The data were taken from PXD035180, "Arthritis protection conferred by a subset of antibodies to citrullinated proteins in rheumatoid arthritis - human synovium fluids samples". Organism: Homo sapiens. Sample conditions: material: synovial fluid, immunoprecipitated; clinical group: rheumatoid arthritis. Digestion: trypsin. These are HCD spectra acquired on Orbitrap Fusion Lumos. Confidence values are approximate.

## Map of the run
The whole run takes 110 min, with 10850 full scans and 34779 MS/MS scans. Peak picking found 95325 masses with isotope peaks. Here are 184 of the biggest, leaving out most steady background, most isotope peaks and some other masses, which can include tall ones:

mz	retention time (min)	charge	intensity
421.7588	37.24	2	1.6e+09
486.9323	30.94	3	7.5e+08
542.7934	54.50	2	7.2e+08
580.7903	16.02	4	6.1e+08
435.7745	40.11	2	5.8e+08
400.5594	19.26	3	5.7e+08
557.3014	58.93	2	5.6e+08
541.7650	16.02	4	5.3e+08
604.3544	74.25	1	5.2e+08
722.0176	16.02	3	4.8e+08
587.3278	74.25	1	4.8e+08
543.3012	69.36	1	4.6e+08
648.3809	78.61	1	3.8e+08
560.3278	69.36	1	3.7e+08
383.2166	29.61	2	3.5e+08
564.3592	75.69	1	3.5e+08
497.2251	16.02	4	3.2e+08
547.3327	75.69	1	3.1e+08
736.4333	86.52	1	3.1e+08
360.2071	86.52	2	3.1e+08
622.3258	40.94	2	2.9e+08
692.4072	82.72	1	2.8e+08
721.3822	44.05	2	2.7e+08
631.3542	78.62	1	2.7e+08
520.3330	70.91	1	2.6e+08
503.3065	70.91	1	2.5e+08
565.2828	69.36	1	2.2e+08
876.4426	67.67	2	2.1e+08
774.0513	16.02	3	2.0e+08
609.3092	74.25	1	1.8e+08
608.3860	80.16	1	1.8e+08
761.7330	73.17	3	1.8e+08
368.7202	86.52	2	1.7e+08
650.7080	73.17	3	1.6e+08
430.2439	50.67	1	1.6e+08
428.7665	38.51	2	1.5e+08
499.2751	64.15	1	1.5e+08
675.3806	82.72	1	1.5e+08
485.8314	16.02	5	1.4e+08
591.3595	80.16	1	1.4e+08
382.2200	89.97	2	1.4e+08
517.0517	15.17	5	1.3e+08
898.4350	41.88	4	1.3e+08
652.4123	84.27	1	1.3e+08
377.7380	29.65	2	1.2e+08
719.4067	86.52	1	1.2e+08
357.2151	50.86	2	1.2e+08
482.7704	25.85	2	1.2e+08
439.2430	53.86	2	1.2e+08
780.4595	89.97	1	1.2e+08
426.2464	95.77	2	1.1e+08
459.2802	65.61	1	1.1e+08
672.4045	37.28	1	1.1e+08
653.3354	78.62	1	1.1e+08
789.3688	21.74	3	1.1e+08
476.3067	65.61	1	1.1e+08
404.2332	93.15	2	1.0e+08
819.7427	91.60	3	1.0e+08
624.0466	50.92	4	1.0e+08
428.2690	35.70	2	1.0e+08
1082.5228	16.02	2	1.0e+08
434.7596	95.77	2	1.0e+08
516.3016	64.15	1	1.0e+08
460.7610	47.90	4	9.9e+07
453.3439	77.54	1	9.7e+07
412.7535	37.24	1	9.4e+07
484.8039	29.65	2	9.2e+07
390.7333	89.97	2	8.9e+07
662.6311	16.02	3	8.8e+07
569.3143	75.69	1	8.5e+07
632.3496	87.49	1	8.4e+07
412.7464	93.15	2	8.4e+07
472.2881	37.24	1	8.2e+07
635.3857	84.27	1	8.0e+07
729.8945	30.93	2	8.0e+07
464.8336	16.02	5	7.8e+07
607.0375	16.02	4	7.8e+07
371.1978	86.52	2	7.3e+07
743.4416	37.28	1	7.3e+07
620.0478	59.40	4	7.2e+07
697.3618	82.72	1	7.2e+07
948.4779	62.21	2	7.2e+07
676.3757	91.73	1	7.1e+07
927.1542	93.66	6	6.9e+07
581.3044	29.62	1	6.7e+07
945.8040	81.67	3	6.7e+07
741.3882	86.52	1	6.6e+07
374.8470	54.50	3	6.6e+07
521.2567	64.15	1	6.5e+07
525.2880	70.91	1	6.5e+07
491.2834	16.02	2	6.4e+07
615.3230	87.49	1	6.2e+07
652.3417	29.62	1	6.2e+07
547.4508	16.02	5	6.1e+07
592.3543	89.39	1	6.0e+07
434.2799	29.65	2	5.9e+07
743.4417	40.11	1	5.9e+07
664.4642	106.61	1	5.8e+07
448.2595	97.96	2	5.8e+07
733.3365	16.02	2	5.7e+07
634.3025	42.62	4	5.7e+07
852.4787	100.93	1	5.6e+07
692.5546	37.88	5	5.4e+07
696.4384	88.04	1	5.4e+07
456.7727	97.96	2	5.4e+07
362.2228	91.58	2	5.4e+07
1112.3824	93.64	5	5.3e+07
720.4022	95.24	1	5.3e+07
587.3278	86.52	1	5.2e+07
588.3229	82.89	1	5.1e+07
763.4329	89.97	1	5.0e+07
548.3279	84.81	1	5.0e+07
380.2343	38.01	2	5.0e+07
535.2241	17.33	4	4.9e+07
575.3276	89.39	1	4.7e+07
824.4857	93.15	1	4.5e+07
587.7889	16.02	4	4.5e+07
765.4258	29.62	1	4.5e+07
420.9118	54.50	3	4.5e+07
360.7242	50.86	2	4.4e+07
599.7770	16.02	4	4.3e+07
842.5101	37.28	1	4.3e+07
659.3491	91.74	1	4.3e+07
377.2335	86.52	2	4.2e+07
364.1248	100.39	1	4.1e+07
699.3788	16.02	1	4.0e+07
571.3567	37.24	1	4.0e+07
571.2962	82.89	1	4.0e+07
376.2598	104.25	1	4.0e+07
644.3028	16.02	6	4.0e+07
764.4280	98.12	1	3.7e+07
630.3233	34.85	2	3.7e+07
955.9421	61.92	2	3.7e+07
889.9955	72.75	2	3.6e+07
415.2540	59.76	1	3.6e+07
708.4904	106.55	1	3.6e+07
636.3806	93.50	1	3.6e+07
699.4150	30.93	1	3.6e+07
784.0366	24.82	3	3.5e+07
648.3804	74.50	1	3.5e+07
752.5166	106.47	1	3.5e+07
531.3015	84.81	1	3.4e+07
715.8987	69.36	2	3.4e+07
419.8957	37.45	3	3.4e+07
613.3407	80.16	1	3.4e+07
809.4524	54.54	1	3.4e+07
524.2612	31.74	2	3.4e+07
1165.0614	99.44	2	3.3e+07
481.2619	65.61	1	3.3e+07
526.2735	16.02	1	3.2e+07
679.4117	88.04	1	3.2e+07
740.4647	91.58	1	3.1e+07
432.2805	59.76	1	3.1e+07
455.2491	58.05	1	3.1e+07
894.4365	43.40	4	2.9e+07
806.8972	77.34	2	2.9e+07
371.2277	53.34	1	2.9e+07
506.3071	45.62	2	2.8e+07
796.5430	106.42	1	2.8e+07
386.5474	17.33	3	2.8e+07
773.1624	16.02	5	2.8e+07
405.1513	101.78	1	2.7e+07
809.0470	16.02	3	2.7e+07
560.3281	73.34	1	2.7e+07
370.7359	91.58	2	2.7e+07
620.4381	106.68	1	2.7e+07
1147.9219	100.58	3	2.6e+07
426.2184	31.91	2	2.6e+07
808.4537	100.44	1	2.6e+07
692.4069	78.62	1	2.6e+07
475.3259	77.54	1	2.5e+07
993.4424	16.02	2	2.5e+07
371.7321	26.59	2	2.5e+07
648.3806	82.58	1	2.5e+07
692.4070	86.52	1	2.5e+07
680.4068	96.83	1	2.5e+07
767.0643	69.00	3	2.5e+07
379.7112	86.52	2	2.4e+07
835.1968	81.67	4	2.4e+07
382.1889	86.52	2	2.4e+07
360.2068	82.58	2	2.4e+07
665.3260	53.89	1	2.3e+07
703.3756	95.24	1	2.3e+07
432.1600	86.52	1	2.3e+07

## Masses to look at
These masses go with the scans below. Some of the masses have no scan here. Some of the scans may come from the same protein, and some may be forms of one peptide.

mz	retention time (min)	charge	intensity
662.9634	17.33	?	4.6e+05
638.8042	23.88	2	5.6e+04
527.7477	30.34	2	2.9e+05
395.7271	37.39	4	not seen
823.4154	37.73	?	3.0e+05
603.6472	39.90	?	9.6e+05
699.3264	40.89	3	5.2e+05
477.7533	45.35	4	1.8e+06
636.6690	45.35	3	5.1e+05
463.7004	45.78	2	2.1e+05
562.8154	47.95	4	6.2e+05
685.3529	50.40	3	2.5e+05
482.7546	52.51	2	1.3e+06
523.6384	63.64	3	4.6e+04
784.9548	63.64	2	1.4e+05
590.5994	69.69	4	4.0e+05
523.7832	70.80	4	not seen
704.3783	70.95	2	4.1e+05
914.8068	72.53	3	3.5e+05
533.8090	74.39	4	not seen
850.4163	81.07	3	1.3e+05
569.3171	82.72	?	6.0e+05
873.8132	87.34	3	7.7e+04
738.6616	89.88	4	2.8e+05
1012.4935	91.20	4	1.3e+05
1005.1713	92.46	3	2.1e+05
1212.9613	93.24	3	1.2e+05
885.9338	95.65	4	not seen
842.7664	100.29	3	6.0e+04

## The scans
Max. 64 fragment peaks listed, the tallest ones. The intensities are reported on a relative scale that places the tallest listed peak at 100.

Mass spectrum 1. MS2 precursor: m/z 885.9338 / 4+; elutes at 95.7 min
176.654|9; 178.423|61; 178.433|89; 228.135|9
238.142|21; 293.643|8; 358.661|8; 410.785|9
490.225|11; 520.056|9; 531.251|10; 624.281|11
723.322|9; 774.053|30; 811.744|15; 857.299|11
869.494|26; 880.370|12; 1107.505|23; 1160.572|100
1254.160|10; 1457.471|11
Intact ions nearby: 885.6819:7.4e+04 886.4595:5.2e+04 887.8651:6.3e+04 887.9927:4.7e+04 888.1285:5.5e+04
First choice: QSM[Oxidation]TLSSEVQIPDFDVDLGTILRVNDESTEGK isolated at M+1, about even, 60%
Source protein: Apolipoprotein B-100 (APOB, P04114), if the peptide is right
Assigned peaks: y_21³⁺ at 774.053; y_22³⁺ at 811.744; b_8 at 880.370; b_10 at 1107.505; y_21²⁺ at 1160.572

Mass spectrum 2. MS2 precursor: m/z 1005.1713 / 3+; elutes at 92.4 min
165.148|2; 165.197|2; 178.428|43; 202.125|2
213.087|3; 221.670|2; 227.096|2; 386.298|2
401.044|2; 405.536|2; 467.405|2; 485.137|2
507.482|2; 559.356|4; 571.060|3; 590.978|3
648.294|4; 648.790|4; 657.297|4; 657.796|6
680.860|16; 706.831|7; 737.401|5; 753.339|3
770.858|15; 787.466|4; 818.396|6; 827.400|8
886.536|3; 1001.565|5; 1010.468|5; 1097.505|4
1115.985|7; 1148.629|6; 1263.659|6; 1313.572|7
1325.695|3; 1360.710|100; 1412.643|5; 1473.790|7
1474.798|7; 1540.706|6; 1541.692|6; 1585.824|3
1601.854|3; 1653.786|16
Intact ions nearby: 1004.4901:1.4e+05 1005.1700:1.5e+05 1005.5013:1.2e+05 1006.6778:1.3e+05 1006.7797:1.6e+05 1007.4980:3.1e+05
First choice: YNRQSM[Oxidation]TLSSEVQIPDFDVDLGTILR, highly likely, 90%
Source protein: Apolipoprotein B-100 (APOB, P04114)
Assigned peaks: PD internal at 213.087; y_5 at 559.356; b_11-H2O²⁺ at 648.294; b_11-H2O²⁺+i at 648.790; b_11²⁺ at 657.297; b_11²⁺+i at 657.796; y_12²⁺ at 680.860; b_12²⁺ at 706.831; y_13²⁺ at 737.401; b_13²⁺ at 770.858; y_7 at 787.466; b_14-H2O²⁺ at 818.396; b_14²⁺ at 827.400; y_8 at 886.536; y_9 at 1001.565; b_8 at 1010.468; b_9 at 1097.505; y_10 at 1148.629; y_11 at 1263.659; b_11 at 1313.572; y_12 at 1360.710; b_12 at 1412.643; y_13 at 1473.790; y_13+i at 1474.798; b_13 at 1540.706; y_14 at 1601.854; b_14 at 1653.786

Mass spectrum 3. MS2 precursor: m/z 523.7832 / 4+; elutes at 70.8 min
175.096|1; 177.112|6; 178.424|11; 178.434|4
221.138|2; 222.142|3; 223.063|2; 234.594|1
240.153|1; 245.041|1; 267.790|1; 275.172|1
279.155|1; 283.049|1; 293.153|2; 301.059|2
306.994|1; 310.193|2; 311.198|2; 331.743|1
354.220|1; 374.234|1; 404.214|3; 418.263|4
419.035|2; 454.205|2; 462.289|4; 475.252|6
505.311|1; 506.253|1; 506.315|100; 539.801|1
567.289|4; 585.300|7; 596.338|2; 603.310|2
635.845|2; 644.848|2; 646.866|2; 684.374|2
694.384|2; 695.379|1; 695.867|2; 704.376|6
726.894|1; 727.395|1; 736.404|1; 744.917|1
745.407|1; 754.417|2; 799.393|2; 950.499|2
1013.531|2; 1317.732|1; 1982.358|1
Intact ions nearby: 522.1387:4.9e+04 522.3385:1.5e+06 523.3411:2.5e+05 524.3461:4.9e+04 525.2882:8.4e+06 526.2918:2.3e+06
First choice: EDRALVDTLKFVTQAEGAK isolated at M+1, almost certain, 99%
Source protein: Apolipoprotein B-100 (APOB, P04114)
Assigned peaks: y_3 at 275.172; b_5²⁺ at 293.153; y_4 at 404.214; b_4-H2O at 454.205; y_5 at 475.252; y_10²⁺ at 539.801; b_5-H2O at 567.289; b_5 at 585.300; y_11²⁺ at 596.338; y_6 at 603.310; b_11-H2O²⁺ at 635.845; b_11²⁺ at 644.848; y_12²⁺ at 646.866; b_6 at 684.374; b_12²⁺ at 694.384; y_13-H2O²⁺ at 695.379; y_13-NH3²⁺ at 695.867; y_13²⁺ at 704.376; b_13-NH3²⁺ at 736.404; b_13²⁺ at 744.917; y_14-NH3²⁺ at 745.407; b_7 at 799.393; y_9 at 950.499; b_9 at 1013.531

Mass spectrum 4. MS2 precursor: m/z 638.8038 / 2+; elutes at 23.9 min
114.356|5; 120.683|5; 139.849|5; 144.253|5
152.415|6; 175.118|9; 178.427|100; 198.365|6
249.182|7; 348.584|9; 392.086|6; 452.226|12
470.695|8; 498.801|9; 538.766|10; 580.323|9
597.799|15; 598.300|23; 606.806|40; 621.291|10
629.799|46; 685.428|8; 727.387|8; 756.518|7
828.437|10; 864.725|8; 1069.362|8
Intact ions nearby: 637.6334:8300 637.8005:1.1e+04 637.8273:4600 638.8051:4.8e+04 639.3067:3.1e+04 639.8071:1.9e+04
First choice: EATM[Oxidation]TFKYNR, almost certain, 99%
Source protein: Apolipoprotein B-100 (APOB, P04114)
Assigned peaks: y_1 at 175.118; y_3 at 452.226; y_8²⁺ at 538.766; y_4 at 580.323; precursor-CH4SO²⁺ at 606.806; precursor-H2O²⁺ at 629.799; y_5 at 727.387; y_6 at 828.437

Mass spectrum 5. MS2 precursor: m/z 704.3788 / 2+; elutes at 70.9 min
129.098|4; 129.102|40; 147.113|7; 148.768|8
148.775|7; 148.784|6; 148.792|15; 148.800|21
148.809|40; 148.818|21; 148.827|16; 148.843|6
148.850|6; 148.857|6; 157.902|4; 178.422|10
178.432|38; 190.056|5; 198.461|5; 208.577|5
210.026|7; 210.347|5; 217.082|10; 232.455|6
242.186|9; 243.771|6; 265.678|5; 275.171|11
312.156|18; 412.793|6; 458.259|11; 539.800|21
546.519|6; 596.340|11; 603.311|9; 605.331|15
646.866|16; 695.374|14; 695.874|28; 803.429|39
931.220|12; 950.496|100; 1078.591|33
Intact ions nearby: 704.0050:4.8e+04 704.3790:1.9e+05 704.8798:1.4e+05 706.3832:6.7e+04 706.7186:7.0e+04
First choice: DTLKFVTQAEGAK, almost certain, 99%
Source protein: Apolipoprotein B-100 (APOB, P04114)
Assigned peaks: y_1-H2O at 129.102; y_1 at 147.113; b_2 at 217.082; LK internal at 242.186; y_3 at 275.171; b_3-H2O at 312.156; b_4 at 458.259; y_10²⁺ at 539.800; y_11²⁺ at 596.340; y_6 at 603.311; b_5 at 605.331; y_12²⁺ at 646.866; precursor-H2O²⁺ at 695.374; y_8 at 803.429; y_9 at 950.496; y_10 at 1078.591

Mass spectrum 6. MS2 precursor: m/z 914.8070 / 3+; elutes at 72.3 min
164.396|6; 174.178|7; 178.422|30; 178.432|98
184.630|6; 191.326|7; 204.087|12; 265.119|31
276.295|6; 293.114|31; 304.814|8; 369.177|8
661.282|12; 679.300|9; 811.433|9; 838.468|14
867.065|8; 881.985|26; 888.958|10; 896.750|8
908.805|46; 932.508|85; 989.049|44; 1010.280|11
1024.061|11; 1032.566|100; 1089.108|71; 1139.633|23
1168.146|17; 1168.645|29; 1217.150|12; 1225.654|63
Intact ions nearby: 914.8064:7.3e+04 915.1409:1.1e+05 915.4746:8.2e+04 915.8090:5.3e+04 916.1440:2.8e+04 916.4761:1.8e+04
First choice: YEDGTLSLTSTSDLQSGIIKNTASLK, highly likely, 90%
Source protein: Apolipoprotein B-100 (APOB, P04114)
Assigned peaks: a_2 at 265.119; b_2 at 293.114; b_6-H2O at 661.282; b_6 at 679.300; y_16²⁺ at 838.468; y_17²⁺ at 881.985; precursor-H2O³⁺ at 908.805; y_18²⁺ at 932.508; y_19²⁺ at 989.049; y_20-NH3²⁺ at 1024.061; y_20²⁺ at 1032.566; y_21²⁺ at 1089.108; y_22²⁺ at 1139.633; y_23²⁺ at 1168.146; y_23²⁺+i at 1168.645; y_24-NH3²⁺ at 1217.150; y_24²⁺ at 1225.654

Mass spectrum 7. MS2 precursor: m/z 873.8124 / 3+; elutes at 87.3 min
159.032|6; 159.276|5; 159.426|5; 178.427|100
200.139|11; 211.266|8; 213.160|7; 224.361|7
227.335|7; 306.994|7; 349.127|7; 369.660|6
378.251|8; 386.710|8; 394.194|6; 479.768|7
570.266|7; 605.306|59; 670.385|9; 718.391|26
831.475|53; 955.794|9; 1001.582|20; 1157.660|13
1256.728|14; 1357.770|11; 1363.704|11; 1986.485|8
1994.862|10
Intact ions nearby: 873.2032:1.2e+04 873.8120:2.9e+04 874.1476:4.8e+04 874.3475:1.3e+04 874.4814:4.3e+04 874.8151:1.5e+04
First choice: LVAKPSVSVEFVTNM[Oxidation]GIIIPDFAR, highly likely, 90%
Source protein: Apolipoprotein B-100 (APOB, P04114)
Assigned peaks: AK internal at 200.139; b_2 at 213.160; y_5 at 605.306; b_13-H2O²⁺ at 670.385; y_6 at 718.391; y_7 at 831.475; y_9 at 1001.582; b_11 at 1157.660; b_12 at 1256.728; b_13 at 1357.770; y_12 at 1363.704

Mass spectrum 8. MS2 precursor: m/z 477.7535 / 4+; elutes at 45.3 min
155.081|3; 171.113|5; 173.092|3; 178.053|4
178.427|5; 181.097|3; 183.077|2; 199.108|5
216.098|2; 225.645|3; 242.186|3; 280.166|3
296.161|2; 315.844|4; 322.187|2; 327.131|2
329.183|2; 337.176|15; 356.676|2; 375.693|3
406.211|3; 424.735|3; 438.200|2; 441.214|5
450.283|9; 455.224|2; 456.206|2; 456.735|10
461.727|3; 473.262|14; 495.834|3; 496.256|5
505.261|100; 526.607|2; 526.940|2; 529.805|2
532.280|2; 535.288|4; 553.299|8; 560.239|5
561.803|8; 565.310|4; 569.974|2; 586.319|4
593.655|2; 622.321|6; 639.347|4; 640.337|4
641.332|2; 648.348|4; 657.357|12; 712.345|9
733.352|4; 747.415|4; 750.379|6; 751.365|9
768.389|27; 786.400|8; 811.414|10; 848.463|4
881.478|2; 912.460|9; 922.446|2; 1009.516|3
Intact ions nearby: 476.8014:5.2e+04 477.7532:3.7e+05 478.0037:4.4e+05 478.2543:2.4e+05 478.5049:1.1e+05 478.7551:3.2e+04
First choice: EALKESQLPTVM[Oxidation]DFRK, almost certain, 99%
Source protein: Apolipoprotein B-100 (APOB, P04114)
Assigned peaks: PT-CO internal at 171.113; a_2 at 173.092; PT-H2O internal at 181.097; b_2-H2O at 183.077; PT internal at 199.108; SQ internal at 216.098; y_3²⁺ at 225.645; LK internal at 242.186; b_3-H2O at 296.161; SQL internal at 329.183; y_8³⁺ at 337.176; y_5²⁺ at 356.676; y_6²⁺ at 406.211; y_7-CH4SO²⁺ at 424.735; y_3 at 450.283; y_7²⁺ at 456.735; y_8-CH4SO²⁺ at 473.262; y_8-H2O²⁺ at 496.256; y_8²⁺ at 505.261; y_9-CH4SO²⁺ at 529.805; y_13³⁺ at 532.280; b_5-H2O at 553.299; PTVM[Oxidation]D internal at 560.239; y_9²⁺ at 561.803; y_4 at 565.310; y_14³⁺ at 569.974; y_15³⁺ at 593.655; b_6-H2O at 640.337; y_5-CH4SO at 648.348; y_5 at 712.345; y_6-CH4SO at 747.415; b_7-H2O at 768.389; b_7 at 786.400; y_6 at 811.414; y_7-CH4SO at 848.463; b_8-H2O at 881.478; y_7 at 912.460; y_8 at 1009.516

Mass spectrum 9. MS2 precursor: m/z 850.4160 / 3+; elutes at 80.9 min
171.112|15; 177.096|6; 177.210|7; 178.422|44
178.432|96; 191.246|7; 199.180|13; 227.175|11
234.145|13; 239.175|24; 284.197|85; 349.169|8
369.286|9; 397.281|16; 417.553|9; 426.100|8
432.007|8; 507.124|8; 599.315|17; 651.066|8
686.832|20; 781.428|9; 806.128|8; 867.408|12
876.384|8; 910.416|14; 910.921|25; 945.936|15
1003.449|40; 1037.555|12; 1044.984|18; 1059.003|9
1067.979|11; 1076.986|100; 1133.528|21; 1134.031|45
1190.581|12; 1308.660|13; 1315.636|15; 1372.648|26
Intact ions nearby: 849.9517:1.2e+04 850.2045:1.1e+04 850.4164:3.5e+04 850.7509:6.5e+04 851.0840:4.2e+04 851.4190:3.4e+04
First choice: GLLIFDASSSWGPQM[Oxidation]SASVHLDSK, highly likely, 90%
Source protein: Apolipoprotein B-100 (APOB, P04114)
Assigned peaks: b_2 at 171.112; LL-CO internal at 199.180; LL internal at 227.175; y_2 at 234.145; b_3 at 284.197; y_3 at 349.169; a_4 at 369.286; b_4 at 397.281; y_5 at 599.315; y_13²⁺ at 686.832; y_17²⁺ at 910.416; y_17²⁺+i at 910.921; y_18²⁺ at 945.936; y_19²⁺ at 1003.449; y_20-CH4SO²⁺ at 1044.984; y_20-H2O²⁺ at 1067.979; y_20²⁺ at 1076.986; y_21²⁺ at 1133.528; y_21²⁺+i at 1134.031; y_13-CH4SO at 1308.660; y_12 at 1315.636; y_13 at 1372.648

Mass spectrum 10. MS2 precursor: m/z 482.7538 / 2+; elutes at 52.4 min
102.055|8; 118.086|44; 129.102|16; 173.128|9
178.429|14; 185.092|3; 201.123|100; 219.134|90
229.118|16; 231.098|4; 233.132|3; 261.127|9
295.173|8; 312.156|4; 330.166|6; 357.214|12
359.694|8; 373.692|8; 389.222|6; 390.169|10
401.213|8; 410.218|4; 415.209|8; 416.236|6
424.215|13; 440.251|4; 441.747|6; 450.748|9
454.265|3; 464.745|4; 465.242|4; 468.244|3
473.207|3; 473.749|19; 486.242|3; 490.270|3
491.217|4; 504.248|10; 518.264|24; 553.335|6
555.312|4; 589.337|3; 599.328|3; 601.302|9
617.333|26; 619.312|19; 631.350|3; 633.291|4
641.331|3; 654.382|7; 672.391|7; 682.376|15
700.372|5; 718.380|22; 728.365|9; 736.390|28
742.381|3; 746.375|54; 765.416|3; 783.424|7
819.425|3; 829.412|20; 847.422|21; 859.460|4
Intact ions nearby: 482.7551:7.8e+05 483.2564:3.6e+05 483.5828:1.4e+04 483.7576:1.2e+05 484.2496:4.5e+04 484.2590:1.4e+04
First choice: DLKM[Oxidation]LETV, almost certain, 99%
Source protein: Apolipoprotein B-100 (APOB, P04114)
Assigned peaks: immonium E at 102.055; y_1 at 118.086; a_2 at 201.123; y_2 at 219.134; b_2 at 229.118; ET internal at 231.098; M[Oxidation]L-CO internal at 233.132; M[Oxidation]L internal at 261.127; y_3-H2O at 330.166; b_3 at 357.214; y_6-H2O²⁺ at 359.694; b_6²⁺ at 373.692; LKM[Oxidation] internal at 389.222; M[Oxidation]LE internal at 390.169; b_7-H2O²⁺ at 415.209; y_7-H2O²⁺ at 416.236; b_7²⁺ at 424.215; b_4-CH4SO at 440.251; precursor-H2O²⁺ at 473.749; b_4-H2O at 486.242; M[Oxidation]LET internal at 491.217; b_4 at 504.248; KM[Oxidation]LE internal at 518.264; b_5-CH4SO at 553.335; a_5 at 589.337; b_5 at 617.333; y_6-CH4SO at 672.391; b_6-CH4SO at 682.376; y_6-H2O at 718.380; b_6-H2O at 728.365; y_6 at 736.390; b_6 at 746.375; b_7-CH4SO at 783.424; a_7 at 819.425; b_7-H2O at 829.412; b_7 at 847.422

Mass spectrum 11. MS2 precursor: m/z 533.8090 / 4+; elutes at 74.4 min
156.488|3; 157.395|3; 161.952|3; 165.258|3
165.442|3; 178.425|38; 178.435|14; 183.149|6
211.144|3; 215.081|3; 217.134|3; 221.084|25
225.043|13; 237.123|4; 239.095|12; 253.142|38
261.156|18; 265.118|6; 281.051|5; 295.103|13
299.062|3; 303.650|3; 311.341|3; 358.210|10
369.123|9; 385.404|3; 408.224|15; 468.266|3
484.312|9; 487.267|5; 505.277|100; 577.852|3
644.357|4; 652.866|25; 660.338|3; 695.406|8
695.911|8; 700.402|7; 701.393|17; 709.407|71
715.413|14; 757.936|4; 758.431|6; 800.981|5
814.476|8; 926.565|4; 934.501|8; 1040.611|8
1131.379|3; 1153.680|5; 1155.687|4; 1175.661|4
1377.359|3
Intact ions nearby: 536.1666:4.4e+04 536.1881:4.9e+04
First choice: YTLNKNSLKIEIPLPFGGK, almost certain, 99%
Source protein: Apolipoprotein B-100 (APOB, P04114)
Assigned peaks: IP-CO internal at 183.149; IP internal at 211.144; a_2 at 237.123; y_5²⁺ at 253.142; y_3 at 261.156; b_2 at 265.118; y_7²⁺ at 358.210; y_4 at 408.224; LKIE internal at 484.312; y_5 at 505.277; b_11-NH3²⁺ at 644.357; b_11²⁺ at 652.866; b_12-H2O²⁺ at 700.402; b_12²⁺ at 709.407; y_7 at 715.413; b_13²⁺ at 757.936; b_13²⁺+i at 758.431; b_14²⁺ at 814.476; b_8 at 934.501

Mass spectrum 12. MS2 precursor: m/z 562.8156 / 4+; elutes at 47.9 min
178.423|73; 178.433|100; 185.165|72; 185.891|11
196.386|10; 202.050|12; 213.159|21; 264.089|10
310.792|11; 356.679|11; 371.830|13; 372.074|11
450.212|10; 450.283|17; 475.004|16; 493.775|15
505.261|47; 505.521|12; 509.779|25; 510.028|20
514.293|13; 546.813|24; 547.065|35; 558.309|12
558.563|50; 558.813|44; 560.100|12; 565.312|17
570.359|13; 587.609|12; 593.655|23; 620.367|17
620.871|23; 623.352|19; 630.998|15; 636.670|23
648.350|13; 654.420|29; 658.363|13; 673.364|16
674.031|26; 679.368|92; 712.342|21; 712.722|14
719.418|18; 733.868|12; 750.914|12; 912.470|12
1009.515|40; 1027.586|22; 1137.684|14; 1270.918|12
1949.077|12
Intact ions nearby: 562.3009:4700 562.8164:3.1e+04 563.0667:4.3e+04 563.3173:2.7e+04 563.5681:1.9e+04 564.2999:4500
Against scan 8, this peptide measures about 340.25 Da heavier. Recurring here: scan 8's y_3, y_4, y_5, y_5²⁺, y_7, y_8, y_8²⁺ and y_15³⁺.
First choice: LVKEALKESQLPTVM[Oxidation]DFRK, almost certain, 99%
Source protein: Apolipoprotein B-100 (APOB, P04114)
Assigned peaks: a_2 at 185.165; b_2 at 213.159; y_5²⁺ at 356.679; y_3 at 450.283; y_8²⁺ at 505.261; y_17⁴⁺ at 509.779; y_17⁴⁺+i at 510.028; precursor-CH4SO⁴⁺ at 546.813; precursor-CH4SO⁴⁺+i at 547.065; precursor-H2O⁴⁺ at 558.309; precursor-NH3⁴⁺ at 558.563; precursor-NH3⁴⁺+i at 558.813; y_4 at 565.312; y_15³⁺ at 593.655; b_11²⁺ at 620.367; b_11²⁺+i at 620.871; y_16³⁺ at 636.670; y_5-CH4SO at 648.350; b_6 at 654.420; y_17³⁺ at 679.368; y_5 at 712.342; b_13²⁺ at 719.418; y_12²⁺ at 733.868; y_7 at 912.470; y_8 at 1009.515

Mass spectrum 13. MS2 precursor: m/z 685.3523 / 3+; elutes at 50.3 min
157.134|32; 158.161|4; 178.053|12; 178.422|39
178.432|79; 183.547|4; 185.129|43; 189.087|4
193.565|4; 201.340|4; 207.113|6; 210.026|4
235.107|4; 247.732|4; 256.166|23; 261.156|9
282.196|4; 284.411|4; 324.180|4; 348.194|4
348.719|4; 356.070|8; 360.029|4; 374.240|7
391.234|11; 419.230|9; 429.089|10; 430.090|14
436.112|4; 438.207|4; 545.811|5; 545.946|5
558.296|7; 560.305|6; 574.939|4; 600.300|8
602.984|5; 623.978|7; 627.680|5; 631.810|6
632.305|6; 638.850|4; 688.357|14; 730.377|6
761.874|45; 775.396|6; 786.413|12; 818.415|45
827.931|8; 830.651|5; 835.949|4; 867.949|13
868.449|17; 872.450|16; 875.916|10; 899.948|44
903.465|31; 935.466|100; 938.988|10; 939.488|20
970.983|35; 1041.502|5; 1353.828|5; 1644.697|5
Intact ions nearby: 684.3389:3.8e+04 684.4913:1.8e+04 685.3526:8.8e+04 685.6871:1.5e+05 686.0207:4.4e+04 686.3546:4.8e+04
First choice: LAAYLM[Oxidation]LM[Oxidation]RSPSQADINK, almost certain, 99%
Source protein: Apolipoprotein B-100 (APOB, P04114)
Assigned peaks: a_2 at 157.134; b_2 at 185.129; AY-CO internal at 207.113; AY internal at 235.107; b_3 at 256.166; y_2 at 261.156; AYL internal at 348.194; y_3 at 374.240; a_4 at 391.234; b_4 at 419.230; y_10²⁺ at 558.296; y_5 at 560.305; y_15³⁺ at 600.300; y_16³⁺ at 623.978; y_11²⁺ at 631.810; y_13²⁺ at 761.874; y_7 at 775.396; y_14-CH4SO²⁺ at 786.413; y_14²⁺ at 818.415; y_15-CH4SO²⁺ at 867.949; y_15-CH4SO²⁺+i at 868.449; y_8 at 872.450; y_15²⁺ at 899.948; y_16-CH4SO²⁺ at 903.465; y_16²⁺ at 935.466; y_17-CH4SO²⁺ at 938.988; y_17-CH4SO²⁺+i at 939.488; y_17²⁺ at 970.983

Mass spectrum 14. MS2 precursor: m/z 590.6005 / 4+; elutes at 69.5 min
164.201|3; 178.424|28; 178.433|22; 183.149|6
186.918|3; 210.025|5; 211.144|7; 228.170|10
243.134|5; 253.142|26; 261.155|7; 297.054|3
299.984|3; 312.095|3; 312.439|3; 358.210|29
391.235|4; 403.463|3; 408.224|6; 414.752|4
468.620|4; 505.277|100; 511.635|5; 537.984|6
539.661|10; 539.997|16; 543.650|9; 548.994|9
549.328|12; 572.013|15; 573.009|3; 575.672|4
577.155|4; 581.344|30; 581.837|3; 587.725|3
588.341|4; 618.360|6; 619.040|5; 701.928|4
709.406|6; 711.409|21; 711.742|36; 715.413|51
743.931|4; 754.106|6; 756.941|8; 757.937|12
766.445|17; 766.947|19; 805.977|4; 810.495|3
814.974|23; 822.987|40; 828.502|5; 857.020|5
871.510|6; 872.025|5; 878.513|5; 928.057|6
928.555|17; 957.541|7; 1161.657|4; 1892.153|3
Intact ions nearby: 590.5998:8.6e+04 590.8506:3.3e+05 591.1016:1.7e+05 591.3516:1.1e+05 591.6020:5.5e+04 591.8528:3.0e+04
Relative to scan 11, the neutral mass is about 227.17 Da heavier. The peaks in common include scan 11's y_3, y_4, y_5, y_5²⁺, y_7 and y_7²⁺. Shifted by that mass, divided by the ion's charge: scan 11's b_8 to 1161.657 (b_10 here), b_11²⁺ to 766.445 (b_13²⁺ here), b_12²⁺ to 822.987 (b_14²⁺ here), b_13²⁺ to 871.510 (b_15²⁺ here), b_14²⁺ to 928.057 (b_16²⁺ here).
First choice: VKYTLNKNSLKIEIPLPFGGK, almost certain, 99%
Source protein: Apolipoprotein B-100 (APOB, P04114)
Assigned peaks: b_2-NH3 at 211.144; b_2 at 228.170; IE internal at 243.134; y_5²⁺ at 253.142; y_3 at 261.155; y_7²⁺ at 358.210; b_3 at 391.235; y_4 at 408.224; y_8²⁺ at 414.752; y_5 at 505.277; b_14³⁺ at 548.994; b_14³⁺+i at 549.328; b_5-NH3 at 588.341; y_6 at 618.360; b_16³⁺ at 619.040; b_12²⁺ at 701.928; y_19³⁺ at 711.409; y_19³⁺+i at 711.742; y_7 at 715.413; y_20³⁺ at 754.106; y_14²⁺ at 756.941; b_13-NH3²⁺ at 757.937; b_13²⁺ at 766.445; b_13²⁺+i at 766.947; b_14²⁺ at 822.987; y_8 at 828.502; b_15²⁺ at 871.510; b_16²⁺ at 928.057; y_9 at 957.541; b_10 at 1161.657

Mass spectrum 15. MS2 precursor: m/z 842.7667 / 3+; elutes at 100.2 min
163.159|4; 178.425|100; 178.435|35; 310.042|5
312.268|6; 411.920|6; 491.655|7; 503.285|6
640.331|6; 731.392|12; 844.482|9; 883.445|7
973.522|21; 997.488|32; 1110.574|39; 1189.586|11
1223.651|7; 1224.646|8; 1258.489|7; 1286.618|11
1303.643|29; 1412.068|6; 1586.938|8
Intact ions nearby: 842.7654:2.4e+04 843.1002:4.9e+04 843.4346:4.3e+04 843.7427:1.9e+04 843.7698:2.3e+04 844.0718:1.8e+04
First choice: [Carbamyl]-NFVASHIANILNSEELDIQDLK, less likely, 30%
Source protein: Apolipoprotein B-100 (APOB, P04114), if the peptide is right
Assigned peaks: y_4 at 503.285; y_6 at 731.392; y_7 at 844.482; b_8 at 883.445; y_8 at 973.522; b_9 at 997.488; b_10 at 1110.574; b_11 at 1223.651; b_11+i at 1224.646; y_11-NH3 at 1286.618; y_11 at 1303.643

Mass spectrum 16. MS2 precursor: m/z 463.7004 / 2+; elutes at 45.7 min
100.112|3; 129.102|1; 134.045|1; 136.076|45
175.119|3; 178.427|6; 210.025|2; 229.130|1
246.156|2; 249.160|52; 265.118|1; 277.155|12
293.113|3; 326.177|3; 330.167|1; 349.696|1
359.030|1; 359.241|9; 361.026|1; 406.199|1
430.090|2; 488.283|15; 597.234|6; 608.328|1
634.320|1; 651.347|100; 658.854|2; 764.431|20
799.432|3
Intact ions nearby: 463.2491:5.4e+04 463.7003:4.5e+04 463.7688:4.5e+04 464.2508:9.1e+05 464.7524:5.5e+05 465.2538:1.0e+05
First choice: M[Oxidation]TSNFPVD, less likely, 30%
Source protein: Apolipoprotein B-100 (APOB, P04114), if the peptide is right
Assigned peaks: y_1 at 134.045; y_3 at 330.167; b_5 at 597.234

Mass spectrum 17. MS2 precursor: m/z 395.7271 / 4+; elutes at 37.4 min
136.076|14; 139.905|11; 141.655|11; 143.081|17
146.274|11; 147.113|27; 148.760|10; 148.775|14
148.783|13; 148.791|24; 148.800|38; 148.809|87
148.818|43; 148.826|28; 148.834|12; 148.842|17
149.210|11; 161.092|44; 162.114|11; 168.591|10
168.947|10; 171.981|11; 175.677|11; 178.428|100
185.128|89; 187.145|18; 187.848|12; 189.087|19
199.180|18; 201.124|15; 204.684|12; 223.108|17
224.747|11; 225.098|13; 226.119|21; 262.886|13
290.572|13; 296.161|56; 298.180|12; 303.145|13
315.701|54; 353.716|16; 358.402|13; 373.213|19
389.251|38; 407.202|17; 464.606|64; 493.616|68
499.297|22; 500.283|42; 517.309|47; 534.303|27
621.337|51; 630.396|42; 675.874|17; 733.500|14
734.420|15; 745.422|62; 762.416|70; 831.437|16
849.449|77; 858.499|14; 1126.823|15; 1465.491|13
First choice: TSYRLTLDIQNKK, almost certain, 99%
Source protein: Apolipoprotein B-100 (APOB, P04114)
Assigned peaks: immonium Y at 136.076; y_1 at 147.113; a_2 at 161.092; b_2 at 189.087; y_5²⁺ at 315.701; y_6²⁺ at 373.213; y_3 at 389.251; SYR internal at 407.202; y_11³⁺ at 464.606; y_12³⁺ at 493.616; y_4-H2O at 499.297; y_4-NH3 at 500.283; y_4 at 517.309; YRLT internal at 534.303; b_5 at 621.337; y_5 at 630.396; y_6 at 745.422; y_7 at 858.499

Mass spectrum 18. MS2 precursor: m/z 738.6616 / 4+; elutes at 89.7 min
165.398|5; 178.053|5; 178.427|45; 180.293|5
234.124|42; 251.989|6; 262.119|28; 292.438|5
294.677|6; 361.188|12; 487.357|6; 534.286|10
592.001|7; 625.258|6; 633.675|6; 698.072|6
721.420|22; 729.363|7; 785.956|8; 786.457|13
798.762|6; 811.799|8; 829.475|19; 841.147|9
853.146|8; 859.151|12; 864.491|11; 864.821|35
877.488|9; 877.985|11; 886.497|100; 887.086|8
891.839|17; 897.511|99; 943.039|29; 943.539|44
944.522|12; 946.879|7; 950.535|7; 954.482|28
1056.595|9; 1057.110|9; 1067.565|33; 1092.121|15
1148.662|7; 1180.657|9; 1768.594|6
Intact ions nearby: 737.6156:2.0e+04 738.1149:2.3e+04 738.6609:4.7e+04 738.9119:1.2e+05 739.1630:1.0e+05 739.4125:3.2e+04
First choice: NFVASHIANILNSEELDIQDLKKLVK, highly likely, 90%
Source protein: Apolipoprotein B-100 (APOB, P04114)
Assigned peaks: a_2 at 234.124; b_2 at 262.119; b_3 at 361.188; y_4 at 487.357; b_10²⁺ at 534.286; y_13²⁺ at 785.956; y_13²⁺+i at 786.457; y_21³⁺ at 811.799; y_14²⁺ at 829.475; y_23³⁺ at 864.491; y_15-H2O²⁺ at 877.488; y_15-NH3²⁺ at 877.985; y_15²⁺ at 886.497; y_24³⁺ at 897.511; y_16²⁺ at 943.039; y_16²⁺+i at 943.539; b_9 at 954.482; y_18²⁺ at 1056.595; b_10 at 1067.565; y_19²⁺ at 1092.121; y_20²⁺ at 1148.662; b_11 at 1180.657

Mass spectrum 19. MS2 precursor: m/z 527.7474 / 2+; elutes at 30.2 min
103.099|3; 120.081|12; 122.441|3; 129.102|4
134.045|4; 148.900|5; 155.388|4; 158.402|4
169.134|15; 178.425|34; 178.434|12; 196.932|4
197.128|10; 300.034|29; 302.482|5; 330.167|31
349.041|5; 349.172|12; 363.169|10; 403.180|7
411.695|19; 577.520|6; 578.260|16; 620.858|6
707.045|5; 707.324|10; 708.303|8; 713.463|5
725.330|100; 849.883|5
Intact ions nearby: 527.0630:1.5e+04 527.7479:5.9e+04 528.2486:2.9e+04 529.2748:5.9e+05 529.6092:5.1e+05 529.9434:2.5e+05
First choice: KM[Oxidation]TSNFPVD, almost certain, 98%
Source protein: Apolipoprotein B-100 (APOB, P04114)
Assigned peaks: immonium F at 120.081; y_1 at 134.045; PV-CO internal at 169.134; PV internal at 197.128; y_3 at 330.167; b_6²⁺ at 363.169; b_7-NH3²⁺ at 403.180; b_7²⁺ at 411.695; b_5 at 578.260; b_6-H2O at 707.324; b_6-NH3 at 708.303; b_6 at 725.330

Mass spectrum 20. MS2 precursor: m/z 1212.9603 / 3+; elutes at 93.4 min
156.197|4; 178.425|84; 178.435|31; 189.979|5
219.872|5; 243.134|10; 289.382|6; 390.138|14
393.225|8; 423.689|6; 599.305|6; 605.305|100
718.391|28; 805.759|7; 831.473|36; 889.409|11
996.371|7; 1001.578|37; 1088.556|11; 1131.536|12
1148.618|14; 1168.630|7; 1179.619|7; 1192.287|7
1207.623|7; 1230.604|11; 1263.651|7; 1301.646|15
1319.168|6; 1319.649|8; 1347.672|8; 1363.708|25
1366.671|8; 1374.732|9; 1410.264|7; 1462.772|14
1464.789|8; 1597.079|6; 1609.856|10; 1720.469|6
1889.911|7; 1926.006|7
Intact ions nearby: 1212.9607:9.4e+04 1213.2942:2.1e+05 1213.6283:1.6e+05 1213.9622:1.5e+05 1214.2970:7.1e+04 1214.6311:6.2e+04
First choice: LEVANM[Dioxidation]QAELVAKPSVSVEFVTNM[Oxidation]GIIIPDFAR, less likely, 35%
Source protein: Apolipoprotein B-100 (APOB, P04114), if the peptide is right
Assigned peaks: b_2 at 243.134; y_3 at 393.225; PSVSVE internal at 599.305; y_5 at 605.305; y_6 at 718.391; y_7 at 831.473; b_8 at 889.409; y_9 at 1001.578; b_10 at 1131.536; y_10 at 1148.618; y_21²⁺ at 1168.630; b_11 at 1230.604; b_12 at 1301.646; y_12 at 1363.708; y_25²⁺ at 1374.732; y_26²⁺ at 1410.264; y_13 at 1462.772; y_14 at 1609.856

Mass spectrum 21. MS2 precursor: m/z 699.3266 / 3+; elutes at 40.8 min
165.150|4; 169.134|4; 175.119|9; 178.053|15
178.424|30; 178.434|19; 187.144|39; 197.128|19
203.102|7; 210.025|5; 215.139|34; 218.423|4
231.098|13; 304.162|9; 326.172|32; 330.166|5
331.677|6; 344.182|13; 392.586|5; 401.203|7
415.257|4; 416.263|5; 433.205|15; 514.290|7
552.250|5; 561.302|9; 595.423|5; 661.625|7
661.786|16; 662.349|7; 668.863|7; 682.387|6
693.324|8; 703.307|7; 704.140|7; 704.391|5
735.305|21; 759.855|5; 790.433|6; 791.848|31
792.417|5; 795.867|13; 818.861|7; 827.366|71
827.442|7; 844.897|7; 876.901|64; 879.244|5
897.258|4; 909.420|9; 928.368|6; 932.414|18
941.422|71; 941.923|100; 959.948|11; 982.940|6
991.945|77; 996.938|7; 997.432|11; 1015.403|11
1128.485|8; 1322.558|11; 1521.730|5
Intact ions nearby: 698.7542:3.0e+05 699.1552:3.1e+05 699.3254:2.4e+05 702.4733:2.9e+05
First choice: ITEVALM[Oxidation]GHLSC[Trioxidation]DTKEER, highly likely, 90%
Source protein: Apolipoprotein B-100 (APOB, P04114)
Assigned peaks: y_1 at 175.119; a_2 at 187.144; b_2-H2O at 197.128; TE-CO internal at 203.102; b_2 at 215.139; TE internal at 231.098; y_2 at 304.162; b_3-H2O at 326.172; TEV internal at 330.166; y_5²⁺ at 331.677; b_3 at 344.182; TEVA internal at 401.203; y_3 at 433.205; b_5 at 514.290; y_4 at 561.302; y_11²⁺ at 661.786; y_5 at 662.349; precursor-H2O³⁺ at 693.324; y_12-CH4SO²⁺ at 703.307; y_12²⁺ at 735.305; y_13²⁺ at 791.848; y_14²⁺ at 827.366; y_15-CH4SO²⁺ at 844.897; y_15²⁺ at 876.901; y_16-CH4SO²⁺ at 909.420; y_7 at 928.368; y_16-H2O²⁺ at 932.414; y_16²⁺ at 941.422; y_16²⁺+i at 941.923; y_17-CH4SO²⁺ at 959.948; y_17-H2O²⁺ at 982.940; y_17²⁺ at 991.945; y_8 at 1015.403; y_9 at 1128.485; y_11 at 1322.558

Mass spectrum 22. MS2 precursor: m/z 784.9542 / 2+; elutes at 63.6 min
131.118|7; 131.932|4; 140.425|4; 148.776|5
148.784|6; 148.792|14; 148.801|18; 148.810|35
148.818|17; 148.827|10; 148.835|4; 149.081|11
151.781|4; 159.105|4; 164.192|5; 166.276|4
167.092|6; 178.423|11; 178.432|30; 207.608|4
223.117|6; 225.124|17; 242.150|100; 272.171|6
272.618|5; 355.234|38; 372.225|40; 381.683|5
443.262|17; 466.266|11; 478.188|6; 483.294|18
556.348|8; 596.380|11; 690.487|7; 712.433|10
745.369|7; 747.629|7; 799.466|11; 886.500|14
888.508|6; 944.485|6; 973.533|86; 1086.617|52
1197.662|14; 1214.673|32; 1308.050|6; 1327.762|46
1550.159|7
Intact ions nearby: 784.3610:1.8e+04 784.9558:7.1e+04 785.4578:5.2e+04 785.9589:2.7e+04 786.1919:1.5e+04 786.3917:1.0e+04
First choice: LQLQISSSGVIAPGAK, almost certain, 99%
Source protein: Apolipoprotein B-100 (APOB, P04114)
Assigned peaks: b_2-NH3 at 225.124; b_2 at 242.150; b_3 at 355.234; y_4 at 372.225; y_5 at 443.262; b_4-NH3 at 466.266; b_4 at 483.294; y_6 at 556.348; b_5 at 596.380; y_8 at 712.433; y_9 at 799.466; y_10 at 886.500; y_11 at 973.533; y_12 at 1086.617; y_13 at 1214.673; y_14 at 1327.762

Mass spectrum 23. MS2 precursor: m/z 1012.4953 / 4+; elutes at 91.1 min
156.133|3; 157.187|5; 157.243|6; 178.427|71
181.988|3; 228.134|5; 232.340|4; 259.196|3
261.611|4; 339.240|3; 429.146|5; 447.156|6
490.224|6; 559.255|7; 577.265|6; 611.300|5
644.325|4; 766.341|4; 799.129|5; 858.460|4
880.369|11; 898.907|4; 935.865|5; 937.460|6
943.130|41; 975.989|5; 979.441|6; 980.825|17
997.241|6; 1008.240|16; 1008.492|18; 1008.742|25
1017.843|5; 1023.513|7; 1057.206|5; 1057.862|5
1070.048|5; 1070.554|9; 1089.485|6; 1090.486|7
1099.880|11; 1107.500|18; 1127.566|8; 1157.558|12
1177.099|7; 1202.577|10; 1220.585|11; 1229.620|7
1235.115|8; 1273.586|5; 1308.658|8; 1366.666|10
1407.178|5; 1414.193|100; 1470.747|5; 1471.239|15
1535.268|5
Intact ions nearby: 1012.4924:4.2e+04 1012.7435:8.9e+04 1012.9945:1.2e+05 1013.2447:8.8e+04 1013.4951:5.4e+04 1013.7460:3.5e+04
First choice: QSM[Oxidation]TLSSEVQIPDFDVDLGTILRVNDESTEGKTSYR, highly likely, 90%
Source protein: Apolipoprotein B-100 (APOB, P04114)
Assigned peaks: VQ internal at 228.134; b_4-NH3 at 447.156; b_5-H2O at 559.255; b_5 at 577.265; b_8 at 880.369; y_25³⁺ at 943.130; b_9 at 979.441; y_26³⁺ at 980.825; precursor-NH3⁴⁺ at 1008.240; precursor-NH3⁴⁺+i at 1008.492; precursor-NH3⁴⁺+2i at 1008.742; y_27³⁺ at 1023.513; y_19²⁺ at 1070.048; y_19²⁺+i at 1070.554; b_10-H2O at 1089.485; b_10-H2O+i at 1090.486; b_10 at 1107.500; y_20²⁺ at 1127.566; y_21²⁺ at 1177.099; b_11-H2O at 1202.577; b_11 at 1220.585; y_25²⁺ at 1414.193; y_26²⁺ at 1470.747; y_26²⁺+i at 1471.239

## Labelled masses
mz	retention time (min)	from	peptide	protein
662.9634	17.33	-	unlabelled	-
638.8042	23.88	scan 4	EATM[Oxidation]TFKYNR	APOB
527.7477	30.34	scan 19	KM[Oxidation]TSNFPVD	APOB
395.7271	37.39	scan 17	TSYRLTLDIQNKK	APOB
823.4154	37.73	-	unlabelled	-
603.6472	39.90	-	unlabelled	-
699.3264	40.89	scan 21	ITEVALM[Oxidation]GHLSC[Trioxidation]DTKEER	APOB
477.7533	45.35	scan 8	EALKESQLPTVM[Oxidation]DFRK	APOB
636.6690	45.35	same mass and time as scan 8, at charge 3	EALKESQLPTVM[Oxidation]DFRK	APOB
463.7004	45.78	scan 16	M[Oxidation]TSNFPVD (only a guess)	APOB, if the peptide is right
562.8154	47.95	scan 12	LVKEALKESQLPTVM[Oxidation]DFRK	APOB
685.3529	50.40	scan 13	LAAYLM[Oxidation]LM[Oxidation]RSPSQADINK	APOB
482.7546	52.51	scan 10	DLKM[Oxidation]LETV	APOB
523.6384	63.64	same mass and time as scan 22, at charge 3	LQLQISSSGVIAPGAK	APOB
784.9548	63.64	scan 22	LQLQISSSGVIAPGAK	APOB
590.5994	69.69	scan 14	VKYTLNKNSLKIEIPLPFGGK	APOB
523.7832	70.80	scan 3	EDRALVDTLKFVTQAEGAK isolated at M+1	APOB
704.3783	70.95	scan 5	DTLKFVTQAEGAK	APOB
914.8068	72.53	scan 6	YEDGTLSLTSTSDLQSGIIKNTASLK	APOB
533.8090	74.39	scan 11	YTLNKNSLKIEIPLPFGGK	APOB
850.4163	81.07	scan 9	GLLIFDASSSWGPQM[Oxidation]SASVHLDSK	APOB
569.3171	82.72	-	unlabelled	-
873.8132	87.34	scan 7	LVAKPSVSVEFVTNM[Oxidation]GIIIPDFAR	APOB
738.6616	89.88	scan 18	NFVASHIANILNSEELDIQDLKKLVK	APOB
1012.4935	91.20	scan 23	QSM[Oxidation]TLSSEVQIPDFDVDLGTILRVNDESTEGKTSYR	APOB
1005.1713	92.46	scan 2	YNRQSM[Oxidation]TLSSEVQIPDFDVDLGTILR	APOB
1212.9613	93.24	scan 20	LEVANM[Dioxidation]QAELVAKPSVSVEFVTNM[Oxidation]GIIIPDFAR (only a guess)	APOB, if the peptide is right
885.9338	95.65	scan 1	QSM[Oxidation]TLSSEVQIPDFDVDLGTILRVNDESTEGK isolated at M+1 (uncertain)	APOB, if the peptide is right
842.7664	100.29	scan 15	[Carbamyl]-NFVASHIANILNSEELDIQDLK (only a guess)	APOB, if the peptide is right

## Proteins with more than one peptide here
- Scans 2, 3, 4, 5, 6, 7, 8, 9, 10, 11, 12, 13, 14, 17, 18, 19, 21, 22 and 23: 19 peptides of Apolipoprotein B-100 (APOB, P04114). These scans cover residues 559-576, 591-632, 844-859, 873-896, 1025-1043, 1046-1118, 1188-1196, 1285-1305, 1309-1316, 1451-1474 and 1537-1562 of its 4563 residues. Scans 1, 15, 16 and 20 may belong here too.